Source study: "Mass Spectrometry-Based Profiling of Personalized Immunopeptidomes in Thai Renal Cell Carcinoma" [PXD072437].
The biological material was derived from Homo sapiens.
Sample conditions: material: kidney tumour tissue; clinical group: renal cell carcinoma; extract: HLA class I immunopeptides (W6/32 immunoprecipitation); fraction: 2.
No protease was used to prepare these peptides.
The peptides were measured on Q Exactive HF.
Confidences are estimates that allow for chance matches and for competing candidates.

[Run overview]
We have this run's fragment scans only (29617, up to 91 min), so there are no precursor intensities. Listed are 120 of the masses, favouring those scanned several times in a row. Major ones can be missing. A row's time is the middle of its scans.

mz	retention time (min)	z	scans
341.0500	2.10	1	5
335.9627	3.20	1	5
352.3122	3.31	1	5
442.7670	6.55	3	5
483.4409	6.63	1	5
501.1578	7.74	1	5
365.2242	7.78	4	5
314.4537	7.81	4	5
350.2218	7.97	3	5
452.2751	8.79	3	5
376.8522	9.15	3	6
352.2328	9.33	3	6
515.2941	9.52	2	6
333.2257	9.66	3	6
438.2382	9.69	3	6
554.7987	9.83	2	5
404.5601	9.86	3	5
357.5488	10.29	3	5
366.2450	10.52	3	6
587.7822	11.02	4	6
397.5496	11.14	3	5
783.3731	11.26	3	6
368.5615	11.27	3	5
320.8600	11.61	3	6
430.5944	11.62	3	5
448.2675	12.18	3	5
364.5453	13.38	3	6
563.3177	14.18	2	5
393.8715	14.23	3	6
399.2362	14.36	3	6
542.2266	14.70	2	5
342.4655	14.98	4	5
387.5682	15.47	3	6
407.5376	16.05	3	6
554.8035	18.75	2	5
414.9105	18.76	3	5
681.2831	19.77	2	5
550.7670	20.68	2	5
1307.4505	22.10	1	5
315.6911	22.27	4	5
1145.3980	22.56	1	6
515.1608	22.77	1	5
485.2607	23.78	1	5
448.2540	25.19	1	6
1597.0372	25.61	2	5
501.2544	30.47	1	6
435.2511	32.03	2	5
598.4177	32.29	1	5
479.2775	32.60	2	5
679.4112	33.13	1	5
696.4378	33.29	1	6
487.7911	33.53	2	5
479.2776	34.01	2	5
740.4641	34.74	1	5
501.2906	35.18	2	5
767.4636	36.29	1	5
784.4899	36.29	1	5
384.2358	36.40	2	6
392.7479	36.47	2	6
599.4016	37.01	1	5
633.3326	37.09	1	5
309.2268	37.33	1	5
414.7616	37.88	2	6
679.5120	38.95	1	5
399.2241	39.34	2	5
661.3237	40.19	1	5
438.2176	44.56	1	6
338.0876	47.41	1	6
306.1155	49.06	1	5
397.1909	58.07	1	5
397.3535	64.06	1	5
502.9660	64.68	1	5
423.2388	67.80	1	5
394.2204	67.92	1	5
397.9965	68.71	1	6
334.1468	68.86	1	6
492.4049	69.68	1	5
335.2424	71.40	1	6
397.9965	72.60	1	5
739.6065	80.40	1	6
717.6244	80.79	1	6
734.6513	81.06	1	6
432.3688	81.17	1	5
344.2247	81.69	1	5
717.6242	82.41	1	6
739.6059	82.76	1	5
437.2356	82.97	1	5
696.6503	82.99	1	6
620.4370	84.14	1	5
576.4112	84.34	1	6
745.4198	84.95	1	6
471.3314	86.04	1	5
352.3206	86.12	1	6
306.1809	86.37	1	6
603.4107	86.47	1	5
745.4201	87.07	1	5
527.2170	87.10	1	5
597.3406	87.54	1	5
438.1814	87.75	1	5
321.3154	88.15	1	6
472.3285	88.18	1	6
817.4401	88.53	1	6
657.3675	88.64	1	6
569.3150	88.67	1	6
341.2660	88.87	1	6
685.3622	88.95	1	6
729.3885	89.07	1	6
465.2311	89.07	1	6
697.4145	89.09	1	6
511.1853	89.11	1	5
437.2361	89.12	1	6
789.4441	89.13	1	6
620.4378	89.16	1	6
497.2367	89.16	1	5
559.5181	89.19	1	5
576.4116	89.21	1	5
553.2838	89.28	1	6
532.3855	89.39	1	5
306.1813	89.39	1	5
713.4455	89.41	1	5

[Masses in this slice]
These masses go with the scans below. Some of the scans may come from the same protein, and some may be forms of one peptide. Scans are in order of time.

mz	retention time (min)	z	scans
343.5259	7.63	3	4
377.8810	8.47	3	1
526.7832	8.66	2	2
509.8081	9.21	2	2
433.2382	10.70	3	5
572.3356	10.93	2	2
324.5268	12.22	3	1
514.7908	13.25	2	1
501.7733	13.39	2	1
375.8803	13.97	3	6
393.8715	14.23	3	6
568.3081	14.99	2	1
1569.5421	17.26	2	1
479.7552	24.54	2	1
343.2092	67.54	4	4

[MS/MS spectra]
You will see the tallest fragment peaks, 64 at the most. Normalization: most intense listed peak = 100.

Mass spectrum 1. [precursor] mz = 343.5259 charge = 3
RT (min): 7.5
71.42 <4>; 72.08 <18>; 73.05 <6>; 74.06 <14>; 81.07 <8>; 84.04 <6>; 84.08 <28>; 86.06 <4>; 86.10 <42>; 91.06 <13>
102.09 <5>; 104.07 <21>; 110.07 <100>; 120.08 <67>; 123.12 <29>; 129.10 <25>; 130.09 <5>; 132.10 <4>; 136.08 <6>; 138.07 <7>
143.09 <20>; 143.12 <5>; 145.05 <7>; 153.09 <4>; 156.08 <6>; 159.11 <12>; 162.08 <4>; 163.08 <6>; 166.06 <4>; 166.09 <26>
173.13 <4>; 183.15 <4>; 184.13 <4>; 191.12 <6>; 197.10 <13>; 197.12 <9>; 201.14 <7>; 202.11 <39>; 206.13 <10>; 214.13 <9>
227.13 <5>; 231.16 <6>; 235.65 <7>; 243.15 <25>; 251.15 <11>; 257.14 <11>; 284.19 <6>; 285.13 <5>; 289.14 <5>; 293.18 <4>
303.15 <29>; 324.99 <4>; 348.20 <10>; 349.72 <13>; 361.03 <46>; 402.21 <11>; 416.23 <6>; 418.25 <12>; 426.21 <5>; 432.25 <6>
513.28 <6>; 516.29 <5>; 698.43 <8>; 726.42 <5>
Ion assignments: immonium H at 110.07; immonium F at 120.08; immonium L/I at 86.10; y2 at 303.15; immonium K-NH3 at 84.08; y1 at 166.09; b2-NH3 at 197.10; y4++ at 257.14; internal PLH at 348.20; b4-H2O++ at 206.13; b2 at 214.13; a7 at 698.43; y4 at 513.28; y3 at 416.23; b8++ at 432.25; b7 at 726.42; b5 at 516.29; y2-H2O at 285.13
Proposed peptide: GRKSSPLHF
P(correct): 99%
Could also be: none found
Protein: Poly [ADP-ribose] polymerase tankyrase-1 (TNKS, O95271)

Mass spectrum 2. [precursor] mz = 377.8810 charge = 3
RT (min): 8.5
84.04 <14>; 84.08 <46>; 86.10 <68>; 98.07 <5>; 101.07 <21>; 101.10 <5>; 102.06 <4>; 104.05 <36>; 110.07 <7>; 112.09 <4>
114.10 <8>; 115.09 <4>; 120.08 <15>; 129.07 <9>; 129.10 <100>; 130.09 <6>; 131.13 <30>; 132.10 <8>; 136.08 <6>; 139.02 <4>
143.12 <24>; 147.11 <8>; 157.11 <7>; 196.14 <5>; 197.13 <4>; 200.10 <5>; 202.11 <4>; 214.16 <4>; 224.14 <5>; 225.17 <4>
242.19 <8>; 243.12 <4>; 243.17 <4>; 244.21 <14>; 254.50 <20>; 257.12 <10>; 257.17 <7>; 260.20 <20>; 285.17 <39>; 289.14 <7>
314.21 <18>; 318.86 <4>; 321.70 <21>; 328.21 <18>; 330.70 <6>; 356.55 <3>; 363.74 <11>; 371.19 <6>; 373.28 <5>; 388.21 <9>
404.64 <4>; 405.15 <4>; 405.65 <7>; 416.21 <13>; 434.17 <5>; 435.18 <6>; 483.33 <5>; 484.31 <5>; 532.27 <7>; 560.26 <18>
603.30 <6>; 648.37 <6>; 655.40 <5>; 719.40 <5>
Ion assignments: immonium L/I at 86.10; immonium K-NH3 at 84.08; b2 at 285.17; immonium M at 104.05; immonium Q at 101.07; y2 at 260.20; b5 at 560.26; immonium Q-NH3 at 84.04; b3 at 416.21; internal GAQ at 257.12; a3 at 388.21; y1 at 132.10; a2 at 257.17; y4-NH3 at 484.31; y3 at 373.28; y4-H2O at 483.33; b4-H2O++ at 243.12; immonium R-NH3 at 112.09; y2-NH3 at 243.17
Proposed peptide: RQMSGAQIKI
P(correct): 99%
Could also be: none found
Protein: Poly(rC)-binding protein 1 (PCBP1, Q15365) (or a close relative)

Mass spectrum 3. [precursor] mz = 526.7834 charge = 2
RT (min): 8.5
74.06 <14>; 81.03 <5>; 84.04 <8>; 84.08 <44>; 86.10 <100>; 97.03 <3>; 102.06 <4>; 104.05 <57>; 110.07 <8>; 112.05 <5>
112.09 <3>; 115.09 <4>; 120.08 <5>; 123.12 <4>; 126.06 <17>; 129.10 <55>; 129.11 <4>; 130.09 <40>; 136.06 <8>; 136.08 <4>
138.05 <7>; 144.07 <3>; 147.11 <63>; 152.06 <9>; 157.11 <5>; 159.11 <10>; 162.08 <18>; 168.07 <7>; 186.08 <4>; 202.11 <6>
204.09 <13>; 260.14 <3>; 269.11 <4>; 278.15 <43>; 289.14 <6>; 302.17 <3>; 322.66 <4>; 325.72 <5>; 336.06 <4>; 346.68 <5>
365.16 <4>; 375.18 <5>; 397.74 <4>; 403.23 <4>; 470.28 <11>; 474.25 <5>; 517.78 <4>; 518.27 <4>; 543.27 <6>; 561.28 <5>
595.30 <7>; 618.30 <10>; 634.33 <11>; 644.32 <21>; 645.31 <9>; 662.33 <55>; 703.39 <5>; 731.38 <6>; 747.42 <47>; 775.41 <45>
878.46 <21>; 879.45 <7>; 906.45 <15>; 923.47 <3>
Ion assignments: immonium L/I at 86.10; y1 at 147.11; immonium M at 104.05; y1-H2O at 129.10; b6 at 662.33; a7 at 747.42; b7 at 775.41; immonium K-NH3 at 84.08; y2 at 278.15; y1-NH3 at 130.09; b6-H2O at 644.32; a8 at 878.46; b8 at 906.45; immonium T at 74.06; a6 at 634.33; b5-H2O at 543.27; b3 at 375.18; b5 at 561.28; b4 at 474.25; precursor-NH3++ at 518.27; a1 at 129.11; b6-H2O++ at 322.66; precursor-H2O++ at 517.78; internal STI at 302.17; immonium R-NH3 at 112.09; y2-H2O at 260.14
Proposed peptide: RSMVSTIMK
P(correct): 99%
Could also be: none found
Protein: Dual E2 ubiquitin-conjugating enzyme/E3 ubiquitin-protein ligase BIRC6 (BIRC6, Q9NR09)

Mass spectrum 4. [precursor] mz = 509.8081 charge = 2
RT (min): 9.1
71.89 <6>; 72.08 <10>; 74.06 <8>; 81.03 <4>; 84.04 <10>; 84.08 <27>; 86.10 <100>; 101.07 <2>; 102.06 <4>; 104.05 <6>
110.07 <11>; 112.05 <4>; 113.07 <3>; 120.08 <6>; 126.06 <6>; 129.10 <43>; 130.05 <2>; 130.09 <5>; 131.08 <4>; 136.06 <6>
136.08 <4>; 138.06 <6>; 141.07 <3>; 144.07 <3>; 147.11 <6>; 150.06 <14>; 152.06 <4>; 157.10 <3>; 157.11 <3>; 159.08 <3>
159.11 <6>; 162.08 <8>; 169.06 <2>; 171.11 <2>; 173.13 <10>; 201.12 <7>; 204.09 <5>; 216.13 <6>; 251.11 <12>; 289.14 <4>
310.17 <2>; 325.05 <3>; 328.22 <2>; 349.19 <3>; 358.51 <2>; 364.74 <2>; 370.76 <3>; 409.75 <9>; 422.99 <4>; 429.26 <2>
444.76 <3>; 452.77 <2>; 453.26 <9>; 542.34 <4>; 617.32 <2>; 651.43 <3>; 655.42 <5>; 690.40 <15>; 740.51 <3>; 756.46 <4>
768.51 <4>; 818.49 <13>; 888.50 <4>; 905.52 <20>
Ion assignments: immonium L/I at 86.10; immonium K-NH3 at 84.08; y8 at 905.52; y6 at 690.40; y1 at 150.06; y7 at 818.49; y2 at 251.11; a2 at 173.13; y8++ at 453.26; y7++ at 409.75; immonium T at 74.06; b2 at 201.12; internal SK at 216.13; immonium M at 104.05; b6 at 655.42; b7 at 768.51; b5 at 542.34; y8-NH3 at 888.50; y8-NH3++ at 444.76; a7 at 740.51; b6++ at 328.22; internal SKGR at 429.26
Proposed peptide: ISKGRILTM
P(correct): 99%
Could also be: none found
Protein: Stabilin-1 (STAB1, Q9NY15)

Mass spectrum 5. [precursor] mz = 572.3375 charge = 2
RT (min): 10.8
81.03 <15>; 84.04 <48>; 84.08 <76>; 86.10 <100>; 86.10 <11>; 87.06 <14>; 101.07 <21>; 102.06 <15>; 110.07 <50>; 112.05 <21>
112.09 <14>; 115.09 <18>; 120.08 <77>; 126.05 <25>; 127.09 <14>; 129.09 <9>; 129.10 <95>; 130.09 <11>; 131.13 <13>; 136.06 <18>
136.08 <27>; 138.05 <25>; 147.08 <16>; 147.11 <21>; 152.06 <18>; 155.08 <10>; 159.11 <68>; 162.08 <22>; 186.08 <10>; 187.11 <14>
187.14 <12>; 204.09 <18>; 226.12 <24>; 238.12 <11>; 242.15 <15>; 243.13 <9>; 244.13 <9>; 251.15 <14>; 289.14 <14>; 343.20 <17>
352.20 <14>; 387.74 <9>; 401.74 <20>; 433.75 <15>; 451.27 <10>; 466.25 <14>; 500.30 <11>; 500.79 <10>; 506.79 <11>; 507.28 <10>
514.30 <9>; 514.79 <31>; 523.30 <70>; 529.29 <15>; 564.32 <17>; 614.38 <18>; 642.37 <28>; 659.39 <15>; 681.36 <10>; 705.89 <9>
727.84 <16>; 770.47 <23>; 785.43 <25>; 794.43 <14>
Ion assignments: immonium L/I at 86.10; immonium K-NH3 at 84.08; immonium Q-NH3 at 84.04; b5 at 642.37; b6 at 770.47; immonium Q at 101.07; a5 at 614.38; b7-H2O++ at 433.75; y2-H2O at 242.15; b4 at 529.29; immonium R-NH3 at 112.09; immonium N at 87.06; b8++ at 506.79; y2-NH3 at 243.13
Proposed peptide: RLMQIKNQI
P(correct): 90%
Could also be: none found
Protein: ATPase GET3 (GET3, O43681)

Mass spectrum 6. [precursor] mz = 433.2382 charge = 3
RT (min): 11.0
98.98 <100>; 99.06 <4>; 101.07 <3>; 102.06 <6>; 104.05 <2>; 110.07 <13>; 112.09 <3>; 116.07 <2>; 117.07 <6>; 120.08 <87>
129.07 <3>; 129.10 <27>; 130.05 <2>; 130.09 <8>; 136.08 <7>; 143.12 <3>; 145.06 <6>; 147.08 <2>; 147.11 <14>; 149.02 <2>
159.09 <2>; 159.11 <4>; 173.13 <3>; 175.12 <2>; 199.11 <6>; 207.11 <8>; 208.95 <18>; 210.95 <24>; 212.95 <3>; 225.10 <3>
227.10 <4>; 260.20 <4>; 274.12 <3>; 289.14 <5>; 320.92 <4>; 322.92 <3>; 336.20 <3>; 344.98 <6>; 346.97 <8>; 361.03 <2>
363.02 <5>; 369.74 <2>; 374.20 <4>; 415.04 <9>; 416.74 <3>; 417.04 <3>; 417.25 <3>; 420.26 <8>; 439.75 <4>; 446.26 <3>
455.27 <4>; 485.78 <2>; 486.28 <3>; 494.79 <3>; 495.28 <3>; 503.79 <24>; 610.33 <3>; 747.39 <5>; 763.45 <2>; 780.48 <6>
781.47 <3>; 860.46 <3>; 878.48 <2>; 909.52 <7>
Ion assignments: immonium F at 120.08; y1-H2O at 129.10; y8++ at 503.79; y1 at 147.11; immonium H at 110.07; y1-NH3 at 130.09; y7 at 909.52; immonium E at 102.06; a2 at 117.07; y6 at 780.48; b2 at 145.06; internal PENLRH at 747.39; y7++ at 455.27; y2 at 260.20; immonium R-NH3 at 112.09; y7-H2O++ at 446.26; y8+++ at 336.20; y8-NH3++ at 495.28; internal PENLR at 610.33; b3-H2O at 274.12; y8-H2O++ at 494.79
Proposed peptide: GSFPENLRHLK
P(correct): 99%
Could also be: none found
Protein: HLA class II histocompatibility antigen gamma chain (CD74, P04233)

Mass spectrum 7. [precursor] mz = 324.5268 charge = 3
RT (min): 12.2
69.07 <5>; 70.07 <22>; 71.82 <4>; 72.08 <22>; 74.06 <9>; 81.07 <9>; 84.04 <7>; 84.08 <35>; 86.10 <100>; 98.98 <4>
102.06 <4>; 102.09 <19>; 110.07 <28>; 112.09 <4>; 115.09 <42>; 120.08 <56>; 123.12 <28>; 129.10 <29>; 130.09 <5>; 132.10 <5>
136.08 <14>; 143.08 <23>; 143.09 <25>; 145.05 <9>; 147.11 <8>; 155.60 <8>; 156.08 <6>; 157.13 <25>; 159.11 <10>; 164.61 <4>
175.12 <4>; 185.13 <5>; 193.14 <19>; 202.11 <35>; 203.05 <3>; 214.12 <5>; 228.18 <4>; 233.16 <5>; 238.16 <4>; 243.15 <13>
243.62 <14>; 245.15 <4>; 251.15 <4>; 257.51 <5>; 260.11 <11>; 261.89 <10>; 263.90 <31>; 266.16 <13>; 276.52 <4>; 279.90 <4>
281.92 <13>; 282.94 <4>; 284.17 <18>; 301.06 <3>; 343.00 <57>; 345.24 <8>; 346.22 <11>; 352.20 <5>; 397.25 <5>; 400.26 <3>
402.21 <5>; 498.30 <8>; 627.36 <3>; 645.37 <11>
Ion assignments: immonium L/I at 86.10; immonium F at 120.08; a2 at 115.09; immonium K-NH3 at 84.08; y1-H2O at 129.10; immonium H at 110.07; b2 at 143.08; y2 at 284.17; y2-H2O at 266.16; y5 at 645.37; y1++ at 74.06; y1 at 147.11; y4 at 498.30; y3 at 397.25; y1-NH3 at 130.09; b3 at 214.12; internal TIH at 352.20; y5-H2O at 627.36
Proposed peptide: AAALFTIHK
P(correct): 99%
Could also be: none found
Protein: Nck-associated protein 1 (NCKAP1, Q9Y2A7)

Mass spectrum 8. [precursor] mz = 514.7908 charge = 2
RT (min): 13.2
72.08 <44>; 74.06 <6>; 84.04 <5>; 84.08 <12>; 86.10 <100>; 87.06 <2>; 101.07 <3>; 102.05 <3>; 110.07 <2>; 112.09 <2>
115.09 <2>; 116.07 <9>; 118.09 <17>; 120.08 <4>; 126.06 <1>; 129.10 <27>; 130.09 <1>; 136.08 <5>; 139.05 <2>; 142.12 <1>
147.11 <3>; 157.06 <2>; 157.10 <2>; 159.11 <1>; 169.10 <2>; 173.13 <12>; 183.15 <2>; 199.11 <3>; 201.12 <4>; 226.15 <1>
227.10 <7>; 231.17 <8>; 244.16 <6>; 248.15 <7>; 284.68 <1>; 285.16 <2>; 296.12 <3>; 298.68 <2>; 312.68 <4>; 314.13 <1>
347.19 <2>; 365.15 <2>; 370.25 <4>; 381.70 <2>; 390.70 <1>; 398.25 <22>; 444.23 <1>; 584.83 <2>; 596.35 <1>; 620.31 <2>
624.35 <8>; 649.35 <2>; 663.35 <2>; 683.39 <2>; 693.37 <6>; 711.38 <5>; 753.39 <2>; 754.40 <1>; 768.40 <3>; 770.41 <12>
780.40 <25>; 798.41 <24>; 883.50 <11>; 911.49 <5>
Ion assignments: immonium L/I at 86.10; immonium V at 72.08; b7-H2O at 780.40; b7 at 798.41; b3 at 398.25; y1 at 118.09; internal SL-CO at 173.13; a7 at 770.41; a8 at 883.50; b5 at 624.35; y2 at 231.17; internal PE at 227.10; b4++ at 248.15; b6-H2O at 693.37; b8 at 911.49; b6 at 711.38; immonium E-H2O at 84.04; a3 at 370.25; b5++ at 312.68; internal SL at 201.12; internal PES-H2O at 296.12; internal PE-CO at 199.11; immonium Q at 101.07; immonium E at 102.05; b6-H2O++ at 347.19; b2 at 285.16; a6 at 683.39; immonium R-NH3 at 112.09; b7-H2O++ at 390.70; a5 at 596.35; internal PES at 314.13
Proposed peptide: RQLPESSLV
P(correct): 99%
Could also be: none found
Protein: CCAAT/enhancer-binding protein alpha (CEBPA, P49715)

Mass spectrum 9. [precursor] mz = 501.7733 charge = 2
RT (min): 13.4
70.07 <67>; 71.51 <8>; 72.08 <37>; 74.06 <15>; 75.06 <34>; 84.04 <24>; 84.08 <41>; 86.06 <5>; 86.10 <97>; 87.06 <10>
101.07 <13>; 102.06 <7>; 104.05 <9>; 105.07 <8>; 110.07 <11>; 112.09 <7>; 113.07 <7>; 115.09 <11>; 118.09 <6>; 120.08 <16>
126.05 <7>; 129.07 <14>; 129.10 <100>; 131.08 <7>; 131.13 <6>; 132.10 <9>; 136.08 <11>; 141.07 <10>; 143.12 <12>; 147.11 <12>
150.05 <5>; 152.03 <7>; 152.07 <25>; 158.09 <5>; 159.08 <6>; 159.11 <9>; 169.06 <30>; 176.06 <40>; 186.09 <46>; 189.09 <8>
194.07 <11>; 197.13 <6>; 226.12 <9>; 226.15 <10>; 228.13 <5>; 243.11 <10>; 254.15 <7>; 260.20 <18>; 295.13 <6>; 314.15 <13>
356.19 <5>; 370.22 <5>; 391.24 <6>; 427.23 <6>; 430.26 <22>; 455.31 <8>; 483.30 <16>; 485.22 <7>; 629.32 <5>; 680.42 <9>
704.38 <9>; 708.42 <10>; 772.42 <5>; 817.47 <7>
Ion assignments: immonium L/I at 86.10; b2 at 186.09; immonium K-NH3 at 84.08; b2-NH3 at 169.06; immonium Q-NH3 at 84.04; y2 at 260.20; internal NQA at 314.15; immonium Q at 101.07; immonium N at 87.06; immonium M at 104.05; y6 at 704.38; y1 at 132.10; y3 at 391.24; internal LNQA at 427.23; internal QLN at 356.19; a2 at 158.09
Proposed peptide: GQLNQAMKI
P(correct): 99%
Could also be: none found
Protein: Signal recognition particle subunit SRP72 (SRP72, O76094)

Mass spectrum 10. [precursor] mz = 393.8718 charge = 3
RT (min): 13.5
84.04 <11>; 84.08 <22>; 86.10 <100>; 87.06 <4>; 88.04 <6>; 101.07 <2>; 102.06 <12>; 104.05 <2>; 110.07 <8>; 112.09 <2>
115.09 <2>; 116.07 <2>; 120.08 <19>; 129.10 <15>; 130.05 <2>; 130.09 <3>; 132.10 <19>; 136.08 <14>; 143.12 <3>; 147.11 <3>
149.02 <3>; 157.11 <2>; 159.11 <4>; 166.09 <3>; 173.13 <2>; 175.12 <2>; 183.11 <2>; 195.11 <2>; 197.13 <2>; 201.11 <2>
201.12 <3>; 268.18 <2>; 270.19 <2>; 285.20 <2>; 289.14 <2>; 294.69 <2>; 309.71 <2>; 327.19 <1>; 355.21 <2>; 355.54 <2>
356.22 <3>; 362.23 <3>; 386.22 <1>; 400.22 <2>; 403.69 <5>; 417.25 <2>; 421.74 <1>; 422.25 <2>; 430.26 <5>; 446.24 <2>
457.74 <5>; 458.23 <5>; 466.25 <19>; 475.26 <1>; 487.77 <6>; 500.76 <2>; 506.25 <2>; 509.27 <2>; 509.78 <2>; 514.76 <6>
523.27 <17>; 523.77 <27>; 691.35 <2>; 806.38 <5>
Ion assignments: immonium L/I at 86.10; immonium K-NH3 at 84.08; y1 at 132.10; immonium Y at 136.08; immonium E at 102.06; immonium E-H2O at 84.04; immonium D at 88.04; b6 at 806.38; b3-H2O at 430.26; b6++ at 403.69; immonium N at 87.06; b2-NH3 at 268.18; b2 at 285.20; immonium R-NH3 at 112.09; b5 at 691.35
Proposed peptide: KRYNEDLEL
P(correct): 95%
Could also be: none found
Protein: Proteasome subunit alpha type-2 (PSMA2, P25787)

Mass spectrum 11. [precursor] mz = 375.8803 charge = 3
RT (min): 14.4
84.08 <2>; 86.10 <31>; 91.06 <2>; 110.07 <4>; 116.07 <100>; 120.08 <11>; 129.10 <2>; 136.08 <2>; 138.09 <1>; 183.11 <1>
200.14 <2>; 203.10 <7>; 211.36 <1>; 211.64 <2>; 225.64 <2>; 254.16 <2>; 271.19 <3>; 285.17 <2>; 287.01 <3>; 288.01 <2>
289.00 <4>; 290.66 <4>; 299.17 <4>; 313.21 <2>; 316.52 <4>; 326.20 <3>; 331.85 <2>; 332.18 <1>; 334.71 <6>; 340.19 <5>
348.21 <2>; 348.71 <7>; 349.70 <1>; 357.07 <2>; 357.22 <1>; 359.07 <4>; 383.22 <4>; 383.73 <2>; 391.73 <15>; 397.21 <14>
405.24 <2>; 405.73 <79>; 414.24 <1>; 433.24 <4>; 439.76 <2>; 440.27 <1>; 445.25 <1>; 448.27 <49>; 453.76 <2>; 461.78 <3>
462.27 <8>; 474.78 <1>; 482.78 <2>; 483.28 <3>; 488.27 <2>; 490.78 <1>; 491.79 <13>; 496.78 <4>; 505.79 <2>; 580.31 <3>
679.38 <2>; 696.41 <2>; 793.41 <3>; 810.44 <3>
Ion assignments: y1 at 116.07; b6++ at 405.73; immonium L/I at 86.10; b6-NH3++ at 397.21; immonium F at 120.08; b7++ at 462.27; b5++ at 348.71; y2 at 203.10; b5-NH3++ at 340.19; b3-NH3 at 433.24; b4++ at 299.17; immonium H at 110.07; b4-NH3++ at 290.66; b8-H2O++ at 496.78; b6 at 810.44; b6-NH3 at 793.41; b4-NH3 at 580.31; b2 at 313.21; b8++ at 505.79; b7-NH3++ at 453.76; b5 at 696.41; b5-NH3 at 679.38; b3++ at 225.64
Proposed peptide: RRHFVNLSP
P(correct): 99%
Could also be: none found
Protein: Scavenger receptor cysteine-rich type 1 protein M130 (CD163, Q86VB7)

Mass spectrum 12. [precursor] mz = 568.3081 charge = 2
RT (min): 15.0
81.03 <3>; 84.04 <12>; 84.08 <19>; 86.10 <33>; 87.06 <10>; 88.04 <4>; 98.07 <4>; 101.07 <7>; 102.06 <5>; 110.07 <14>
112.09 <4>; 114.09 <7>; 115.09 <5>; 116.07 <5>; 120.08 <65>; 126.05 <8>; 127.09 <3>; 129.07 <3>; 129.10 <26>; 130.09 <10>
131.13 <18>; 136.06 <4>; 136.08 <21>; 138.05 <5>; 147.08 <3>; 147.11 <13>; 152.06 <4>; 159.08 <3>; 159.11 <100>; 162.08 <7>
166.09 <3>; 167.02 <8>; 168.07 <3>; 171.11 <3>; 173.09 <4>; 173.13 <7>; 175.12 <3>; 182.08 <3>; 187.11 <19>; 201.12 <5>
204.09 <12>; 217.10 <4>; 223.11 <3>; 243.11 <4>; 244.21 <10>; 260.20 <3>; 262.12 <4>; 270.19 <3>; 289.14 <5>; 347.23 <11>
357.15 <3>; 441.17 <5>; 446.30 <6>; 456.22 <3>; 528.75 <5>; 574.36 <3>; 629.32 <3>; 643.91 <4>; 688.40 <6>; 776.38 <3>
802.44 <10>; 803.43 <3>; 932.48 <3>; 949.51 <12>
Ion assignments: a2 at 159.11; immonium F at 120.08; immonium L/I at 86.10; y1-H2O at 129.10; b2 at 187.11; immonium K-NH3 at 84.08; y1 at 147.11; y8 at 949.51; immonium Q-NH3 at 84.04; y3 at 347.23; immonium N at 87.06; y7 at 802.44; y1-NH3 at 130.09; internal SL-CO at 173.13; immonium Q at 101.07; y6 at 688.40; y4 at 446.30; internal SL at 201.12; internal NQ at 243.11; internal FN at 262.12; y8-NH3 at 932.48; internal NNQ at 357.15; y2 at 260.20; y5 at 574.36; internal NNQV at 456.22
Proposed peptide: SVFNNQVSLK
P(correct): 99%
Could also be: none found
Protein: Toll-like receptor 3 (TLR3, O15455)

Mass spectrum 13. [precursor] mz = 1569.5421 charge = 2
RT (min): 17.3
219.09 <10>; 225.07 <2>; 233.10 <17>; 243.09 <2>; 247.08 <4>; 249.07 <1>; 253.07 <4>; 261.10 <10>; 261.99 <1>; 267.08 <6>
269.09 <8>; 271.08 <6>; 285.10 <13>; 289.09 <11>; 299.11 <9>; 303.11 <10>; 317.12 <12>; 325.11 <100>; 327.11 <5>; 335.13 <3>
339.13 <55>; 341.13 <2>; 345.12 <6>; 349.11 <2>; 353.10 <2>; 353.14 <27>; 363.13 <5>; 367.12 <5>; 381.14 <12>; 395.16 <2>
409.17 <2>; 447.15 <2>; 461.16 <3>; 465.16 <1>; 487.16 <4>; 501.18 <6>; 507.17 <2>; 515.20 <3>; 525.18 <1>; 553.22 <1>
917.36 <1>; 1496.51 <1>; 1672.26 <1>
Ion assignments: -
Proposed peptide: unassigned

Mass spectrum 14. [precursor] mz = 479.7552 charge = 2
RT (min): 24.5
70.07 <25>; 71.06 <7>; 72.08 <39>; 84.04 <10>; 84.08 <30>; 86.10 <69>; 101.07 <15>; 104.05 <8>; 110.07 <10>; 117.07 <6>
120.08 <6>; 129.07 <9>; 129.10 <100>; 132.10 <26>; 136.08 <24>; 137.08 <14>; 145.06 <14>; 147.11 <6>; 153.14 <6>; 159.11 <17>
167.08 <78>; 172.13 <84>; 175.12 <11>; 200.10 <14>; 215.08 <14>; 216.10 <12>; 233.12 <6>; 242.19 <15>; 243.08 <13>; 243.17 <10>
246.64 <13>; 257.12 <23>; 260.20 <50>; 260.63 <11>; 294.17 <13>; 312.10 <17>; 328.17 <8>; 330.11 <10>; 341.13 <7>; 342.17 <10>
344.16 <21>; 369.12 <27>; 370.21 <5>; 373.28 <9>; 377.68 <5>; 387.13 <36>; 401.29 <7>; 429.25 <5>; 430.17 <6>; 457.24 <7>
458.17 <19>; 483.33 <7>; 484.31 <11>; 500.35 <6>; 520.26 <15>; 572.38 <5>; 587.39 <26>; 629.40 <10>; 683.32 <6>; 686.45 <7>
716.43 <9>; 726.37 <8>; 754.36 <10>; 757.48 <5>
Compared with scan 2, the neutral mass is about 173.13 Da lighter. Shared peaks include scan 2's y1, y2 and y3. Moved by the same mass: that scan's b3 to 243.08 (b2 here), b5 to 387.13 (b4 here).
Ion assignments: immonium L/I at 86.10; y2 at 260.20; b4 at 387.13; immonium K-NH3 at 84.08; b4-H2O at 369.12; y1 at 132.10; internal GAQ at 257.12; internal SGAQ at 344.16; b5 at 458.17; b3-H2O at 312.10; immonium Q at 101.07; y2-H2O at 242.19; a2 at 215.08; b2 at 243.08; internal SGA at 216.10; y4-NH3 at 484.31; b3 at 330.11; y6 at 629.40; y2-NH3 at 243.17; a1 at 84.04; y7 at 716.43; y3 at 373.28; immonium M at 104.05; y4-H2O at 483.33; a5 at 430.17; internal GAQI at 370.21; y5 at 572.38
Proposed peptide: (pyro)-QMSGAQIKI
P(correct): 99%
Could also be: none found
Protein: Poly(rC)-binding protein 1 (PCBP1, Q15365) (or a close relative)

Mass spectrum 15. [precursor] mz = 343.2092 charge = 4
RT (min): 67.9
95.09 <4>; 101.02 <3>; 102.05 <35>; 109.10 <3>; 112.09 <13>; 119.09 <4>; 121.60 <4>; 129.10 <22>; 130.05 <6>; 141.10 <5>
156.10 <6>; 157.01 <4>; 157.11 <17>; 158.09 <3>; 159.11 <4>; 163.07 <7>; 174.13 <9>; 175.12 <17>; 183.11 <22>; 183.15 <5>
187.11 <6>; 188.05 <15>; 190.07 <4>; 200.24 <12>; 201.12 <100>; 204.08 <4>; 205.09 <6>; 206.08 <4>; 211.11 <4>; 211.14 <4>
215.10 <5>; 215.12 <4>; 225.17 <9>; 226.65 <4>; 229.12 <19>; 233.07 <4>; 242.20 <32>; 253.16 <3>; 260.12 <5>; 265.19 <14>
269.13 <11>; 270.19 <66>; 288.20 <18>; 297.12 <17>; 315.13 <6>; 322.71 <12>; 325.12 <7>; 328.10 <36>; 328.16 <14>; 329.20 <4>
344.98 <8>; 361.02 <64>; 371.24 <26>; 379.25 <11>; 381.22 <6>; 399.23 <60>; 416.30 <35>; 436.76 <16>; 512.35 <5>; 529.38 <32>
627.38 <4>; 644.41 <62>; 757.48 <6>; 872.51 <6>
Ion assignments: internal EV-CO at 201.12; b2 at 270.19; y5 at 644.41; b3 at 399.23; y3 at 416.30; immonium E at 102.05; a2 at 242.20; y4 at 529.38; a3 at 371.24; internal EV at 229.12; y2 at 288.20; y1 at 175.12; y1-H2O at 157.11; y7++ at 436.76; y4++ at 265.19; immonium R-NH3 at 112.09; y5++ at 322.71; y6++ at 379.25; b3-H2O at 381.22; y7 at 872.51; internal VD-CO at 187.11; y6 at 757.48; internal VD at 215.10; y4-NH3 at 512.35; y5-NH3 at 627.38; internal EV-H2O at 211.11; y6+++ at 253.16; y1-NH3 at 158.09
Proposed peptide: RLEVDIDIKIR
P(correct): 99%
Could also be: none found
Protein: Fibrinogen alpha chain (FGA, P02671)

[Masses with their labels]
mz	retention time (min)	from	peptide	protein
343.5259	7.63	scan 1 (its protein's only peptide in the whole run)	GRKSSPLHF	TNKS (rests on one peptide)
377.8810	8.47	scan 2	RQMSGAQIKI	PCBP1 (or a close relative)
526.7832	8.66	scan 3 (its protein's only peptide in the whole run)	RSMVSTIMK	BIRC6 (rests on one peptide)
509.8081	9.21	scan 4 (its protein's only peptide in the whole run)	ISKGRILTM	STAB1 (rests on one peptide)
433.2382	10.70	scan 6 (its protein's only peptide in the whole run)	GSFPENLRHLK	CD74 (rests on one peptide)
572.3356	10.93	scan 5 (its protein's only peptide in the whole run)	RLMQIKNQI	GET3 (rests on one peptide)
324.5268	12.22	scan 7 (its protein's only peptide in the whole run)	AAALFTIHK	NCKAP1 (rests on one peptide)
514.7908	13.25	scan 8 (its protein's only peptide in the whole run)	RQLPESSLV	CEBPA (rests on one peptide)
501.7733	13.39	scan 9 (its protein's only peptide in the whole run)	GQLNQAMKI	SRP72 (rests on one peptide)
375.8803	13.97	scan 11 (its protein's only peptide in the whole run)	RRHFVNLSP	CD163 (rests on one peptide)
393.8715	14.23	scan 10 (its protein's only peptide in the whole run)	KRYNEDLEL	PSMA2 (rests on one peptide)
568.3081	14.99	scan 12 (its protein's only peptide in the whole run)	SVFNNQVSLK	TLR3 (rests on one peptide)
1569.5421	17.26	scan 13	unknown	-
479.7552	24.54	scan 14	(pyro)-QMSGAQIKI	PCBP1 (or a close relative)
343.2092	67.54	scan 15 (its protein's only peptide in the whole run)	RLEVDIDIKIR	FGA (rests on one peptide)

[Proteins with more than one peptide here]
- Scans 2 and 14: 2 peptides of Poly(rC)-binding protein 1 (PCBP1, Q15365). These scans cover residues 306-315 of its 356 residues. Each could also come from a close relative.